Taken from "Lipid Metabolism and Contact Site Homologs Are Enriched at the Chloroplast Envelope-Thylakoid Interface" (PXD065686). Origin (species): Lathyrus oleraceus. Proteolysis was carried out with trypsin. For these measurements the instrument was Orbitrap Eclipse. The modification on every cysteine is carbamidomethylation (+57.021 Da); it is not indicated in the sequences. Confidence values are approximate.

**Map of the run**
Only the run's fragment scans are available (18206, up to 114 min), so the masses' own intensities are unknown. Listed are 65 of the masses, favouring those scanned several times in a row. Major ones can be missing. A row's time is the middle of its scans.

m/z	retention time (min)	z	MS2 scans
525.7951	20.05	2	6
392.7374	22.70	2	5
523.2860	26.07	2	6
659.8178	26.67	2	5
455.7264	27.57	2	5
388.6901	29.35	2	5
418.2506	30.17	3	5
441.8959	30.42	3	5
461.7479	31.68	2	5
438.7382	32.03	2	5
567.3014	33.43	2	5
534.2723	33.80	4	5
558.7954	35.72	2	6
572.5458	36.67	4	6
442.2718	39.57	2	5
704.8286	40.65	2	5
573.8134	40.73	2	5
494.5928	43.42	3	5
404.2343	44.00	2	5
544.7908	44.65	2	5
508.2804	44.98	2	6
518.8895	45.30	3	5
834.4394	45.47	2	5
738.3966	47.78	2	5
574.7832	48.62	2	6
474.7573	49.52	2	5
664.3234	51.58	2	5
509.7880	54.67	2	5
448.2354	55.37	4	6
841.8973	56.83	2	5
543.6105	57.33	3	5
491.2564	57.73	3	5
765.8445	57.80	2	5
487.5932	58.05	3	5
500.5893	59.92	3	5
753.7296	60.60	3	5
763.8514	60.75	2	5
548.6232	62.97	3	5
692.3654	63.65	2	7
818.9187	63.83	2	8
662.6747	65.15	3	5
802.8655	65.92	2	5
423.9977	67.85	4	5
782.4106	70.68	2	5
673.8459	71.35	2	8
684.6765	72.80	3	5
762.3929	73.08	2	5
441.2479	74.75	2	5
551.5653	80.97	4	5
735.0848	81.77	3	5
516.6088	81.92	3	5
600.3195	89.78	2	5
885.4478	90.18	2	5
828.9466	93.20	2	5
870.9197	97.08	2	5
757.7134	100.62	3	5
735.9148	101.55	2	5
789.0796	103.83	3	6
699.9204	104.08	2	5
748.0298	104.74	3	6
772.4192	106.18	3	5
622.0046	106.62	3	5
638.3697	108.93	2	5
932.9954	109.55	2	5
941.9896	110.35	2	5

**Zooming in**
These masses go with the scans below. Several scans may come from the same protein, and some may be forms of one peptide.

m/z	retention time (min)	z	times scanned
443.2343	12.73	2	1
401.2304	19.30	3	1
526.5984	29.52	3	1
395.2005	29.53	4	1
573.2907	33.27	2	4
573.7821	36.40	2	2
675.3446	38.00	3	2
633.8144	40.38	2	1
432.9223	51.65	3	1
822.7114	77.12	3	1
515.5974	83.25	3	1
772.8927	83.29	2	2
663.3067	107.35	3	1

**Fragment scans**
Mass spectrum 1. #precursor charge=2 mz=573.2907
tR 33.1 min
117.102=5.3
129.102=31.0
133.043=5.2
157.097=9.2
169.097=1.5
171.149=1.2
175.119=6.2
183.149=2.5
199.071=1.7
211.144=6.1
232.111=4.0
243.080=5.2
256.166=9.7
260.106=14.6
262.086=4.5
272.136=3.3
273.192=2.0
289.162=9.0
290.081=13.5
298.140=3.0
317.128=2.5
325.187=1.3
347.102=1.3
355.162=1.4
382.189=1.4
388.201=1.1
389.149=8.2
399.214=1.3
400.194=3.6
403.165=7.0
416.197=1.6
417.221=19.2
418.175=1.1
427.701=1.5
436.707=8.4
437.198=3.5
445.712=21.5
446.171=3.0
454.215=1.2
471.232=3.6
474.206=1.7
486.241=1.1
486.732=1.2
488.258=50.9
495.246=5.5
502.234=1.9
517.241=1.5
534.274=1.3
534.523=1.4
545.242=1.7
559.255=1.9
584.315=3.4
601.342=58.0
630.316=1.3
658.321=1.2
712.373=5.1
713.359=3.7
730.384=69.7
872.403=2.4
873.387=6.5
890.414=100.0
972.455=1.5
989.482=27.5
Leading candidate: GVVCELAQNR (confidence 0.99)
Source protein: Protein TIC110, chloroplastic (TIC110, O24303)
Ions assigned:
- 129.10: a2
- 133.04: imm. C(cam)
- 157.10: b2
- 175.12: y1
- 232.11: internal-VC-CO
- 256.17: b3
- 260.11: internal-VC
- 262.09: internal-CE-CO
- 272.14: y2-NH3
- 289.16: y2
- 290.08: internal-CE
- 388.20: a4
- 389.15: internal-VCE
- 400.19: y3-NH3
- 403.17: internal-CEL
- 416.20: b4
- 417.22: y3
- 436.71: y7-H2O++
- 437.20: y7-NH3++
- 445.71: y7++
- 471.23: y4-NH3
- 474.21: internal-CELA
- 486.24: y8-H2O++
- 486.73: y8-NH3++
- 488.26: y4
- 495.25: y8++
- 502.23: internal-VCEL
- 517.24: a5
- 545.24: b5
- 584.32: y5-NH3
- 601.34: y5
- 658.32: b6
- 712.37: y6-H2O
- 713.36: y6-NH3
- 730.38: y6
- 872.40: y7-H2O
- 873.39: y7-NH3
- 890.41: y7
- 972.46: y8-NH3
- 989.48: y8

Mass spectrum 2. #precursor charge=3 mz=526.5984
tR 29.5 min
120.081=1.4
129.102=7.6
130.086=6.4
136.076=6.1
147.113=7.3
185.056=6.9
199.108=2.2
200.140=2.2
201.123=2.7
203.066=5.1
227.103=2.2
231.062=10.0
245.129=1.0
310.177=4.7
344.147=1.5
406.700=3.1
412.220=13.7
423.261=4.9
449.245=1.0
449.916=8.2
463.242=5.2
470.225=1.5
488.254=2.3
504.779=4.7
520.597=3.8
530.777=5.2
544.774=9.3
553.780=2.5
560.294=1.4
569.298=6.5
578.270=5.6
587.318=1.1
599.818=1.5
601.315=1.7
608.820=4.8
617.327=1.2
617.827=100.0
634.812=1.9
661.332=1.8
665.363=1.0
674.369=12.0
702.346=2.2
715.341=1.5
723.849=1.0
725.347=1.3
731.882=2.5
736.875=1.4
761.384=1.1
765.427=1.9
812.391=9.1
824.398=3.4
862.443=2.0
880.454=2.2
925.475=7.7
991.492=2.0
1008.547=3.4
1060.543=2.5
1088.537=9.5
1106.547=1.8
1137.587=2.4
Leading candidate: DDLPEKDRADLYK (confidence 0.99)
Source protein: Protein TIC110, chloroplastic (TIC110, O24303)
Ions assigned:
- 129.10: y1-H2O
- 130.09: y1-NH3
- 136.08: imm. Y
- 147.11: y1
- 199.11: internal-PE-CO
- 203.07: a2
- 227.10: internal-PE
- 231.06: b2
- 310.18: y2
- 344.15: b3
- 412.22: y10+++
- 423.26: y3
- 449.92: y11+++
- 470.23: internal-PEKD
- 488.25: y12+++
- 504.78: y8++
- 520.60: precursor-H2O+++
- 560.29: y9-H2O++
- 569.30: y9++
- 578.27: b10++
- 608.82: y10-H2O++
- 617.83: y10++
- 634.81: b11++
- 665.36: y11-H2O++
- 674.37: y11++
- 731.88: y12++
- 765.43: y6
- 862.44: y7-H2O
- 880.45: y7
- 1008.55: y8
- 1137.59: y9

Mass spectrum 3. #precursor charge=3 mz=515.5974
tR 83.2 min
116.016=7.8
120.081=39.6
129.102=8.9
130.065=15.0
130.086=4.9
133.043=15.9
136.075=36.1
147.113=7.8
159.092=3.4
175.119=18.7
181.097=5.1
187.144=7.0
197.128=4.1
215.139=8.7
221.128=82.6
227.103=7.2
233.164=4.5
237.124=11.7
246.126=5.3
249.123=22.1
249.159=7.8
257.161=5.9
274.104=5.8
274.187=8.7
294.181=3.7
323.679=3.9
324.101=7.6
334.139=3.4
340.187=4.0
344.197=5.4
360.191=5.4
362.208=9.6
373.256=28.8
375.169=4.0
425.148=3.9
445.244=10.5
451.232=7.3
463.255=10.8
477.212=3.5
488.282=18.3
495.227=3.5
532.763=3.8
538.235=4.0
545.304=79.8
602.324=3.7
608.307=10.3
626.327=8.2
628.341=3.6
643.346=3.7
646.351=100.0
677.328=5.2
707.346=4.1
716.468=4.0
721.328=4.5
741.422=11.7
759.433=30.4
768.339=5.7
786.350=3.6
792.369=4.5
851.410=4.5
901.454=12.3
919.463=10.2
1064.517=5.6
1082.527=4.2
Leading candidate: TFLTYCLTGDVVR (confidence 0.99)
Source protein: Protein TIC110, chloroplastic (TIC110, O24303)
Ions assigned:
- 120.08: imm. F
- 133.04: imm. C(cam)
- 136.08: imm. Y
- 175.12: y1
- 187.14: internal-LT-CO
- 197.13: internal-LT-H2O
- 215.14: internal-LT
- 221.13: a2
- 249.12: b2
- 257.16: y2-NH3
- 274.10: internal-TGD
- 274.19: y2
- 323.68: y6++
- 324.10: internal-YC
- 344.20: b3-H2O
- 362.21: b3
- 373.26: y3
- 375.17: internal-CLT
- 425.15: internal-TYC
- 445.24: b4-H2O
- 451.23: y8-H2O++
- 463.26: b4
- 488.28: y4
- 532.76: y9-H2O++
- 538.24: internal-LTYC
- 545.30: y5
- 608.31: b5-H2O
- 628.34: y6-H2O
- 646.35: y6
- 741.42: y7-H2O
- 759.43: y7
- 768.34: b6-H2O
- 786.35: b6
- 901.45: y8-H2O
- 919.46: y8
- 1064.52: y9-H2O
- 1082.53: y9

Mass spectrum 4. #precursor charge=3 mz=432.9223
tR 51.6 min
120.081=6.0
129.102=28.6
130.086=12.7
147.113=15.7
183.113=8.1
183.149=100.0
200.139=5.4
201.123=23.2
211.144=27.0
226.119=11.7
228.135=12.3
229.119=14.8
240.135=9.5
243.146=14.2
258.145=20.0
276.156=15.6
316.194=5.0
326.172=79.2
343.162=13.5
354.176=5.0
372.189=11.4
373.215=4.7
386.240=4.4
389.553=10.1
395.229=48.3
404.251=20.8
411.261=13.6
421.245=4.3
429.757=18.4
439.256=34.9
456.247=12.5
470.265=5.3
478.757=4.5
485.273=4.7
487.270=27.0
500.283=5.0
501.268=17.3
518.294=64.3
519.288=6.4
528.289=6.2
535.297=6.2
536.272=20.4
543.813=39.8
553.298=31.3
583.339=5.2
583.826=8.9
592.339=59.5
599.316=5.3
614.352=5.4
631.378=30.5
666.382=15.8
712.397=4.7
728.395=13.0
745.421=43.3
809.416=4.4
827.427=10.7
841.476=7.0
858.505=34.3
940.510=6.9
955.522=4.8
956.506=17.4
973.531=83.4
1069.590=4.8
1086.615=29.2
Leading candidate: IPLDLNINKEK (confidence 0.99)
Source protein: Protein TIC110, chloroplastic (TIC110, O24303)
Ions assigned:
- 129.10: y1-H2O
- 130.09: y1-NH3
- 147.11: y1
- 183.15: a2
- 200.14: internal-LN-CO
- 201.12: internal-LD-CO
- 211.14: b2
- 228.14: internal-LN
- 229.12: internal-LD
- 243.15: internal-NK
- 258.15: y2-H2O
- 276.16: y2
- 316.19: y5++
- 326.17: internal-PLD
- 343.16: internal-DLN
- 354.18: internal-NKE-H2O
- 372.19: internal-NKE
- 373.22: y6++
- 386.24: y3-H2O
- 395.23: y10+++
- 404.25: y3
- 411.26: a4
- 421.25: b4-H2O
- 429.76: y7++
- 439.26: b4
- 456.25: internal-LDLN
- 478.76: y8-NH3++
- 485.27: internal-INKE
- 487.27: y8++
- 500.28: y4-H2O
- 501.27: y4-NH3
- 518.29: y4
- 535.30: y9-NH3++
- 543.81: y9++
- 553.30: internal-PLDLN
- 583.34: y10-H2O++
- 583.83: y10-NH3++
- 592.34: y10++
- 614.35: y5-NH3
- 631.38: y5
- 666.38: b6
- 728.40: y6-NH3
- 745.42: y6
- 841.48: y7-NH3
- 858.51: y7
- 955.52: y8-H2O
- 956.51: y8-NH3
- 973.53: y8
- 1069.59: y9-NH3
- 1086.62: y9

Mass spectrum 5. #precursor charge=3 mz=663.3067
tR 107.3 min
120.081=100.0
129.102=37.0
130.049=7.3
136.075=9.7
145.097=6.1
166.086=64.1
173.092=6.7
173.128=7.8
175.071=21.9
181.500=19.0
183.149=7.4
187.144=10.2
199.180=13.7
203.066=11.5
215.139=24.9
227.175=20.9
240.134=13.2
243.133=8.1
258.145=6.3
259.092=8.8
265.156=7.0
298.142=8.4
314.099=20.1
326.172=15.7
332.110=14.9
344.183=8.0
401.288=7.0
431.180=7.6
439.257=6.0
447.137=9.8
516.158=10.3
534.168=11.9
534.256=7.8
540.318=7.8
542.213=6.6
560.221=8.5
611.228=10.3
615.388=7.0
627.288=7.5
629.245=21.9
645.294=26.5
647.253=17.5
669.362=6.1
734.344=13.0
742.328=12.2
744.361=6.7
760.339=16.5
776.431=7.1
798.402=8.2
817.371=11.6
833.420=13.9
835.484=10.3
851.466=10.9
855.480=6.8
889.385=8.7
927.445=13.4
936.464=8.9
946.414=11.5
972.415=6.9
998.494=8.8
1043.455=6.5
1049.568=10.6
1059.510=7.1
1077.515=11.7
Leading candidate: DSEDSLLETAEEEKFVF (confidence 0.99)
Source protein: Protein TIC110, chloroplastic (TIC110, O24303)
Ions assigned:
- 120.08: imm. F
- 145.10: internal-TA-CO
- 166.09: y1
- 173.09: internal-TA
- 175.07: a2
- 199.18: internal-LL-CO
- 203.07: b2
- 215.14: internal-LE-CO
- 227.18: internal-LL
- 240.13: internal-EK-H2O
- 243.13: internal-LE
- 258.15: internal-EK
- 259.09: internal-EE
- 265.16: y2
- 314.10: b3-H2O
- 326.17: internal-LET-H2O
- 332.11: b3
- 344.18: internal-LET
- 431.18: internal-ETAE
- 447.14: b4
- 516.16: b5-H2O
- 534.17: b5
- 534.26: internal-EEKF
- 540.32: y4
- 629.25: b6-H2O
- 647.25: b6
- 669.36: y5
- 742.33: b7-H2O
- 760.34: b7
- 798.40: y6
- 889.39: b8
- 927.45: y7
- 972.42: b9-H2O
- 998.49: y8
- 1043.46: b10-H2O

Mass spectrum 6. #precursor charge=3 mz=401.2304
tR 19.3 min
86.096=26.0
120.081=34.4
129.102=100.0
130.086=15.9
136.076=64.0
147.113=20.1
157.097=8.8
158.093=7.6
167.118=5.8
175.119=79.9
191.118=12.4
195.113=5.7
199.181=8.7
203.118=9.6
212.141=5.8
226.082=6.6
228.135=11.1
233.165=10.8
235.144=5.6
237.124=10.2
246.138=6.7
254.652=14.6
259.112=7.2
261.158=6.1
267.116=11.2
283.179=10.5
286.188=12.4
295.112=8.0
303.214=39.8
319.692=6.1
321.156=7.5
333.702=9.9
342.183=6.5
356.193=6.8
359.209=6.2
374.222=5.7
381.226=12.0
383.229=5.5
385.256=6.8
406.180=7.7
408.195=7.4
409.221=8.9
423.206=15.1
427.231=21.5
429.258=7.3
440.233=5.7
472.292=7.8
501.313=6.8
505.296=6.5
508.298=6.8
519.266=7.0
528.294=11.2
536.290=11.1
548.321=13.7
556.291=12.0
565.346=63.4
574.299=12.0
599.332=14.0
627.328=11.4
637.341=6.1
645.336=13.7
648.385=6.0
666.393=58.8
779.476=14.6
Leading candidate: KM[+15.9949]FITYVKR (confidence 0.99)
Source protein: Protein TIC110, chloroplastic (TIC110, O24303)
Ions assigned:
- 86.10: imm. L/I
- 120.08: imm. F
- 136.08: imm. Y
- 158.09: y1-NH3
- 175.12: y1
- 212.14: b2-CH4SO
- 233.17: internal-FI-CO
- 259.11: b2-NH3
- 261.16: internal-FI
- 267.12: internal-M[+15.9949]F-CO
- 283.18: y4++
- 286.19: y2-NH3
- 295.11: internal-M[+15.9949]F
- 303.21: y2
- 333.70: y5++
- 359.21: b3-CH4SO
- 385.26: y3-NH3
- 406.18: b3-NH3
- 408.20: internal-M[+15.9949]FI
- 423.21: b3
- 472.29: b4-CH4SO
- 508.30: a4
- 519.27: b4-NH3
- 528.29: y8-H2O++
- 536.29: b4
- 548.32: y4-NH3
- 565.35: y4
- 637.34: b5
- 648.39: y5-H2O
- 666.39: y5
- 779.48: y6

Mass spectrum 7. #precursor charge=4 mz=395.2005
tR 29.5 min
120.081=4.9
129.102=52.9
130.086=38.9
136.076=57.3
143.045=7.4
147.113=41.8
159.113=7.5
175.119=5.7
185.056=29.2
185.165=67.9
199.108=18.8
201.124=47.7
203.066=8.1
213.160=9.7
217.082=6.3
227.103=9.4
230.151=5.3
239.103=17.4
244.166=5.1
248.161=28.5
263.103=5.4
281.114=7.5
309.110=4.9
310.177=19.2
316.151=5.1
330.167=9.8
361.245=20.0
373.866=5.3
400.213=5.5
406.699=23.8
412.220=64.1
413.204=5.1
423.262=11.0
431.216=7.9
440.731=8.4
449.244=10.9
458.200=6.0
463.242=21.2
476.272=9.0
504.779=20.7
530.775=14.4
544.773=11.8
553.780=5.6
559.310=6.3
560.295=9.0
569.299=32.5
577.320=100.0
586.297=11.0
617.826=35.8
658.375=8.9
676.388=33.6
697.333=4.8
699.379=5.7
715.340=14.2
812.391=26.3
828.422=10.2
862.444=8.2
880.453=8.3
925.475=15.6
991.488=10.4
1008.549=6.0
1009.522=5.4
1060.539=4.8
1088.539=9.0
Same neutral mass as scan 2, in a different charge state and at about the same time. Shared peaks include that scan's y2, y3, y7, y8, y8++, y9++, y10++ and y10+++.
Leading candidate: DDLPEKDRADLYK (confidence 0.99)
Source protein: Protein TIC110, chloroplastic (TIC110, O24303)
Ions assigned:
- 129.10: y1-H2O
- 130.09: y1-NH3
- 136.08: imm. Y
- 147.11: y1
- 203.07: a2
- 310.18: y2
- 316.15: a3
- 412.22: y10+++
- 423.26: y3
- 440.73: y7++
- 458.20: internal-DRAD
- 504.78: y8++
- 560.30: y9-H2O++
- 569.30: y9++
- 617.83: y10++
- 862.44: y7-H2O
- 880.45: y7
- 1008.55: y8

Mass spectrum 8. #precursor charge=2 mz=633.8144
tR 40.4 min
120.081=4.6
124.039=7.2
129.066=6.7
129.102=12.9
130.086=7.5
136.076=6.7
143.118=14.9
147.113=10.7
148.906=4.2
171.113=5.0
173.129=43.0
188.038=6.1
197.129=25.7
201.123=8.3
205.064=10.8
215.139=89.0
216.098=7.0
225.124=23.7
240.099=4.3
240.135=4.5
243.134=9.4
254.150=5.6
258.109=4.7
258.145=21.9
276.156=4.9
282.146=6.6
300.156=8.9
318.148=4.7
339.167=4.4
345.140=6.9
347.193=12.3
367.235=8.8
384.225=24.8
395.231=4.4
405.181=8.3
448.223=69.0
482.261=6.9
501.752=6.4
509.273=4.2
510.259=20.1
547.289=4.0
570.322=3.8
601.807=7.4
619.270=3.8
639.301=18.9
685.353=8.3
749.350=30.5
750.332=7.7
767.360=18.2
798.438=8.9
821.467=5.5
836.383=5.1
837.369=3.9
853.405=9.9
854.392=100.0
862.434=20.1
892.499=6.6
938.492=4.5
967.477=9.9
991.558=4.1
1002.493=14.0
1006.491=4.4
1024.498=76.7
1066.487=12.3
Leading candidate: EIGLSQEYAQ[+0.9840]K (confidence 0.99)
Source protein: Protein TIC110, chloroplastic (TIC110, O24303)
Ions assigned:
- 129.10: y1-H2O
- 130.09: y1-NH3
- 136.08: imm. Y
- 143.12: internal-IG-CO
- 147.11: y1
- 171.11: internal-IG
- 173.13: internal-LS-CO
- 201.12: internal-LS
- 215.14: a2
- 216.10: internal-SQ
- 225.12: b2-H2O
- 240.10: internal-QE-H2O
- 243.13: b2
- 258.11: internal-QE
- 258.15: y2-H2O
- 276.16: y2
- 282.15: b3-H2O
- 300.16: b3
- 345.14: internal-SQE
- 347.19: y3
- 395.23: b4-H2O
- 482.26: b5-H2O
- 510.26: y4
- 639.30: y5
- 749.35: y6-H2O
- 750.33: y6-NH3
- 767.36: y6
- 836.38: y7-H2O
- 837.37: y7-NH3
- 854.39: y7
- 967.48: y8
- 1006.49: y9-H2O
- 1024.50: y9

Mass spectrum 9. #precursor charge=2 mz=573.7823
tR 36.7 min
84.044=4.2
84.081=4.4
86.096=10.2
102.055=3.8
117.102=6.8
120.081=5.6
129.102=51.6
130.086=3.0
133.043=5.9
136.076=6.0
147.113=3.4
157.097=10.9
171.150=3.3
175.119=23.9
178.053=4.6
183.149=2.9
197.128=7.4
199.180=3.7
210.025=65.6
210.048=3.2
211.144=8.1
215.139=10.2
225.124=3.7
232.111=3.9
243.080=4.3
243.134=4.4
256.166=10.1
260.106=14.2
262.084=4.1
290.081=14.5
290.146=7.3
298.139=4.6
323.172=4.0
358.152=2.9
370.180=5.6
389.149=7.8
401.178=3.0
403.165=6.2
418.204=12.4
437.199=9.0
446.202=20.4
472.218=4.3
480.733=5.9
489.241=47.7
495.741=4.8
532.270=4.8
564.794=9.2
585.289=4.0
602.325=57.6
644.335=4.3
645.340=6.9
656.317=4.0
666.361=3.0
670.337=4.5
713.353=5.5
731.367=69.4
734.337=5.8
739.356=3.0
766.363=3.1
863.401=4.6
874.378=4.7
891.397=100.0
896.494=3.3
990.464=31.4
Relative to scan 1, the neutral mass is about 0.98 Da heavier. Shared peaks include that scan's b2, b3 and y1. Shifted by that mass: that scan's y2 to 290.15, y3 to 418.20, y4 to 489.24, y5 to 602.33, y6 to 731.37.
Leading candidate: GVVCELAQN[+0.9840]R (confidence 0.98)
Source protein: Protein TIC110, chloroplastic (TIC110, O24303)
Ions assigned:
- 84.04: imm. E-H2O
- 86.10: imm. L/I
- 102.06: imm. E
- 129.10: a2
- 133.04: imm. C(cam)
- 157.10: b2
- 175.12: y1
- 215.14: internal-EL-CO
- 225.12: internal-EL-H2O
- 232.11: internal-VC-CO
- 243.13: internal-EL
- 256.17: b3
- 260.11: internal-VC
- 262.08: internal-CE-CO
- 290.08: internal-CE
- 290.15: y2
- 389.15: internal-VCE
- 401.18: y3-NH3
- 403.17: internal-CEL
- 418.20: y3
- 437.20: y7-H2O++
- 446.20: y7++
- 472.22: y4-NH3
- 489.24: y4
- 495.74: y8++
- 602.33: y5
- 713.35: y6-H2O
- 731.37: y6
- 874.38: y7-NH3
- 891.40: y7
- 990.46: y8

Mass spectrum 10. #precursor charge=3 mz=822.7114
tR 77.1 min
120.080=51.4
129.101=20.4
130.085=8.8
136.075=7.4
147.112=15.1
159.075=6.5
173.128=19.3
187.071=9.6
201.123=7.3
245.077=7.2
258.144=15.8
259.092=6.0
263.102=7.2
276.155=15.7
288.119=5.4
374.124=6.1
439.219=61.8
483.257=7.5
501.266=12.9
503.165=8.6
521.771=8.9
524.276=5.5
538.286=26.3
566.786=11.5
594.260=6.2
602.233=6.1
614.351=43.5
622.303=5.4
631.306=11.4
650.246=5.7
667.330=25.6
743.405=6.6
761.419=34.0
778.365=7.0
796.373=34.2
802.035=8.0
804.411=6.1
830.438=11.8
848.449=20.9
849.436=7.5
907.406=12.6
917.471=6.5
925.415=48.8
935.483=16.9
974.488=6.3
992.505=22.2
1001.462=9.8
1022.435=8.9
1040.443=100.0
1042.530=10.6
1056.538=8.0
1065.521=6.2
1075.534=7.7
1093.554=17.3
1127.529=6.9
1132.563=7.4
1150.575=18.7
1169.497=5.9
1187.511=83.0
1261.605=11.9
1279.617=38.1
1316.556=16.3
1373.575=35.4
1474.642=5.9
Leading candidate: KTVGDIFSSGTGEFDEEEVYEK (confidence 0.99)
Source protein: Protein TIC110, chloroplastic (TIC110, O24303)
Ions assigned:
- 120.08: imm. F
- 129.10: y1-H2O
- 130.09: y1-NH3
- 136.08: imm. Y
- 147.11: y1
- 159.08: internal-GT
- 173.13: internal-TV-CO
- 187.07: internal-GE
- 201.12: internal-TV
- 245.08: internal-DE
- 258.14: y2-H2O
- 259.09: internal-EE
- 263.10: internal-FD
- 276.16: y2
- 288.12: internal-TGE
- 439.22: y3
- 483.26: b5-H2O
- 501.27: b5
- 503.17: internal-DEEE
- 538.29: y4
- 566.79: b12-H2O++
- 594.26: y9++
- 614.35: b6
- 631.31: b13-H2O++
- 667.33: y5
- 743.41: b7-H2O
- 761.42: b7
- 778.37: y6-H2O
- 796.37: y6
- 830.44: b8-H2O
- 848.45: b8
- 907.41: y7-H2O
- 917.47: b9-H2O
- 925.42: y7
- 935.48: b9
- 974.49: b10-H2O
- 992.51: b10
- 1022.44: y8-H2O
- 1040.44: y8
- 1075.53: b11-H2O
- 1093.55: b11
- 1132.56: b12-H2O
- 1150.58: b12
- 1187.51: y9
- 1261.61: b13-H2O
- 1279.62: b13
- 1316.56: y10
- 1373.58: y11

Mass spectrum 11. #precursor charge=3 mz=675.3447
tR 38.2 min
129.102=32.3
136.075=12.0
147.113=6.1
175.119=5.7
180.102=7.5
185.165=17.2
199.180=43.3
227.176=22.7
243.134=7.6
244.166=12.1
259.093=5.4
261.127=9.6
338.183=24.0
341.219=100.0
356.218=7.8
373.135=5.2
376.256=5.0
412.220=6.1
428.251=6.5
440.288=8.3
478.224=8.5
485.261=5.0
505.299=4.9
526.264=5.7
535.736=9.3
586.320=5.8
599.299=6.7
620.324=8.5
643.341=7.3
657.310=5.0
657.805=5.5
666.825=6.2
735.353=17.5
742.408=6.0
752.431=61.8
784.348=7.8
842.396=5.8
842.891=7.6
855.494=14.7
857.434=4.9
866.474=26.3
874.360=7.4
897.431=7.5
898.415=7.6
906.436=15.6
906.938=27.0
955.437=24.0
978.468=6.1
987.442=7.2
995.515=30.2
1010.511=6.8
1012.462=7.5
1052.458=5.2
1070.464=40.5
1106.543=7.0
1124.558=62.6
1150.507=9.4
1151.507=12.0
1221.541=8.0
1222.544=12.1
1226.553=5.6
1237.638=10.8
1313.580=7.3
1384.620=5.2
Leading candidate: IVKDAIASGVDGYDDETKK (confidence 0.99)
Source protein: Protein TIC110, chloroplastic (TIC110, O24303)
Ions assigned:
- 129.10: y1-H2O
- 136.08: imm. Y
- 147.11: y1
- 185.17: a2
- 376.26: y3
- 428.25: b9++
- 478.22: y8++
- 505.30: y4
- 535.74: y9++
- 620.32: y5
- 735.35: y6
- 842.40: y16++
- 842.89: y16++ isotope
- 855.49: b9
- 897.43: y17-H2O++
- 898.42: y7
- 906.44: y17++
- 906.94: y17++ isotope
- 955.44: y8
- 1052.46: y9-H2O
- 1070.46: y9
- 1226.55: y11
- 1313.58: y12
- 1384.62: y13

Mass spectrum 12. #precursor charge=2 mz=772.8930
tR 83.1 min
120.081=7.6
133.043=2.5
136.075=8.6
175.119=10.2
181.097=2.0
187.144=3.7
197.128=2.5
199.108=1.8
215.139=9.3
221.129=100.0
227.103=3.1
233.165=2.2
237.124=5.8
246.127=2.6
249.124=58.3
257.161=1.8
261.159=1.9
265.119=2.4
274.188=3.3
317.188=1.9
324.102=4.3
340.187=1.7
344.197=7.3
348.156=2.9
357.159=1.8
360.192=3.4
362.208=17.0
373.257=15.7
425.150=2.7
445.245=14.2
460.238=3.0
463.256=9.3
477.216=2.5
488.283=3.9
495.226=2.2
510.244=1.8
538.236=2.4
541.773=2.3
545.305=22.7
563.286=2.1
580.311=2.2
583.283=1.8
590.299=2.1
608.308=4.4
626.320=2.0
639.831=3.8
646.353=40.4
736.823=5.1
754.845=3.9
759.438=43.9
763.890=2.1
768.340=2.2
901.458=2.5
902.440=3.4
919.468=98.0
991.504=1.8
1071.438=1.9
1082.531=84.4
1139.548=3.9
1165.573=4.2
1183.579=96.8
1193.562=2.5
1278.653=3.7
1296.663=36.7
The same neutral mass as scan 3, at another charge and at about the same time. The peaks in common include scan 3's y2, y3, y4, y5, y6, y7, y8 and y9.
Leading candidate: TFLTYCLTGDVVR (confidence 0.99)
Source protein: Protein TIC110, chloroplastic (TIC110, O24303)
Ions assigned:
- 120.08: imm. F
- 133.04: imm. C(cam)
- 136.08: imm. Y
- 175.12: y1
- 187.14: internal-LT-CO
- 197.13: internal-LT-H2O
- 215.14: internal-LT
- 221.13: a2
- 233.17: internal-FL-CO
- 237.12: internal-TY-CO
- 249.12: b2
- 257.16: y2-NH3
- 261.16: internal-FL
- 265.12: internal-TY
- 274.19: y2
- 324.10: internal-YC
- 344.20: b3-H2O
- 362.21: b3
- 373.26: y3
- 425.15: internal-TYC
- 445.25: b4-H2O
- 460.24: y8++
- 463.26: b4
- 488.28: y4
- 538.24: internal-LTYC
- 541.77: y9++
- 545.31: y5
- 583.28: y10-H2O++
- 608.31: b5-H2O
- 626.32: b5
- 639.83: y11-H2O++
- 646.35: y6
- 759.44: y7
- 763.89: precursor-H2O++
- 768.34: b6-H2O
- 901.46: y8-H2O
- 902.44: y8-NH3
- 919.47: y8
- 1082.53: y9
- 1165.57: y10-H2O
- 1183.58: y10
- 1278.65: y11-H2O
- 1296.66: y11

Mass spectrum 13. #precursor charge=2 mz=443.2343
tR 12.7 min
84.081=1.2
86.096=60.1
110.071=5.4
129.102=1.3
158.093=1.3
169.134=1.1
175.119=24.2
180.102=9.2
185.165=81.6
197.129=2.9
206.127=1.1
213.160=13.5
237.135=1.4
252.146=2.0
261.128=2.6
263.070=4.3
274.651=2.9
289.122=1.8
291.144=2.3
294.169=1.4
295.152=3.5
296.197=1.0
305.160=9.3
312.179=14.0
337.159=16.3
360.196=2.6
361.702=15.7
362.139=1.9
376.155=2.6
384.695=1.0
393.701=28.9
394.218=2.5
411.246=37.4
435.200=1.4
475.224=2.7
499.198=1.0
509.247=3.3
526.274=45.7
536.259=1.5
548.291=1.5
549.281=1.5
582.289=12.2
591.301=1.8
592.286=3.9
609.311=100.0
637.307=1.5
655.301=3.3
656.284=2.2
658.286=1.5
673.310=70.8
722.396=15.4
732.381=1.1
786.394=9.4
Leading candidate: VIM[+15.9949]DVHR (confidence 0.99)
Source protein: Protein TIC110, chloroplastic (TIC110, O24303)
Ions assigned:
- 86.10: imm. L/I
- 110.07: imm. H
- 158.09: y1-NH3
- 175.12: y1
- 185.17: a2
- 213.16: b2
- 237.14: internal-VH
- 261.13: internal-IM[+15.9949]
- 263.07: internal-M[+15.9949]D
- 294.17: y2-H2O
- 295.15: y2-NH3
- 296.20: b3-CH4SO
- 305.16: y5-CH4SO++
- 312.18: y2
- 337.16: y5++
- 360.20: b3
- 361.70: y6-CH4SO++
- 362.14: internal-M[+15.9949]DV
- 376.16: internal-IM[+15.9949]D
- 384.70: y6-H2O++
- 393.70: y6++
- 394.22: y3-NH3
- 411.25: y3
- 475.22: b4
- 499.20: internal-M[+15.9949]DVH
- 509.25: y4-NH3
- 526.27: y4
- 609.31: y5-CH4SO
- 655.30: y5-H2O
- 656.28: y5-NH3
- 673.31: y5
- 722.40: y6-CH4SO
- 786.39: y6

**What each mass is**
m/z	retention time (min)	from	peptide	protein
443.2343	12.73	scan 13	VIM[+15.9949]DVHR	TIC110
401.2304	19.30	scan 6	KM[+15.9949]FITYVKR	TIC110
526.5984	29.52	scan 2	DDLPEKDRADLYK	TIC110
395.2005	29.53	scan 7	DDLPEKDRADLYK	TIC110
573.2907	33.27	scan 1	GVVCELAQNR	TIC110
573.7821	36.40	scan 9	GVVCELAQN[+0.9840]R	TIC110
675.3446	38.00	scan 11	IVKDAIASGVDGYDDETKK	TIC110
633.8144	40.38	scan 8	EIGLSQEYAQ[+0.9840]K	TIC110
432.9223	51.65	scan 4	IPLDLNINKEK	TIC110
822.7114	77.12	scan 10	KTVGDIFSSGTGEFDEEEVYEK	TIC110
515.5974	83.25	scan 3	TFLTYCLTGDVVR	TIC110
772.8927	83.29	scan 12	TFLTYCLTGDVVR	TIC110
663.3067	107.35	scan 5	DSEDSLLETAEEEKFVF	TIC110

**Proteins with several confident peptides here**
- Scans 1, 2, 3, 4, 5, 6, 7, 8, 9, 10, 11, 12 and 13: 10 peptides of Protein TIC110, chloroplastic (TIC110, O24303). These scans cover residues 550-568, 594-602, 693-718, 750-756, 790-800, 853-885, 888-897 and 980-996 of its 996 residues.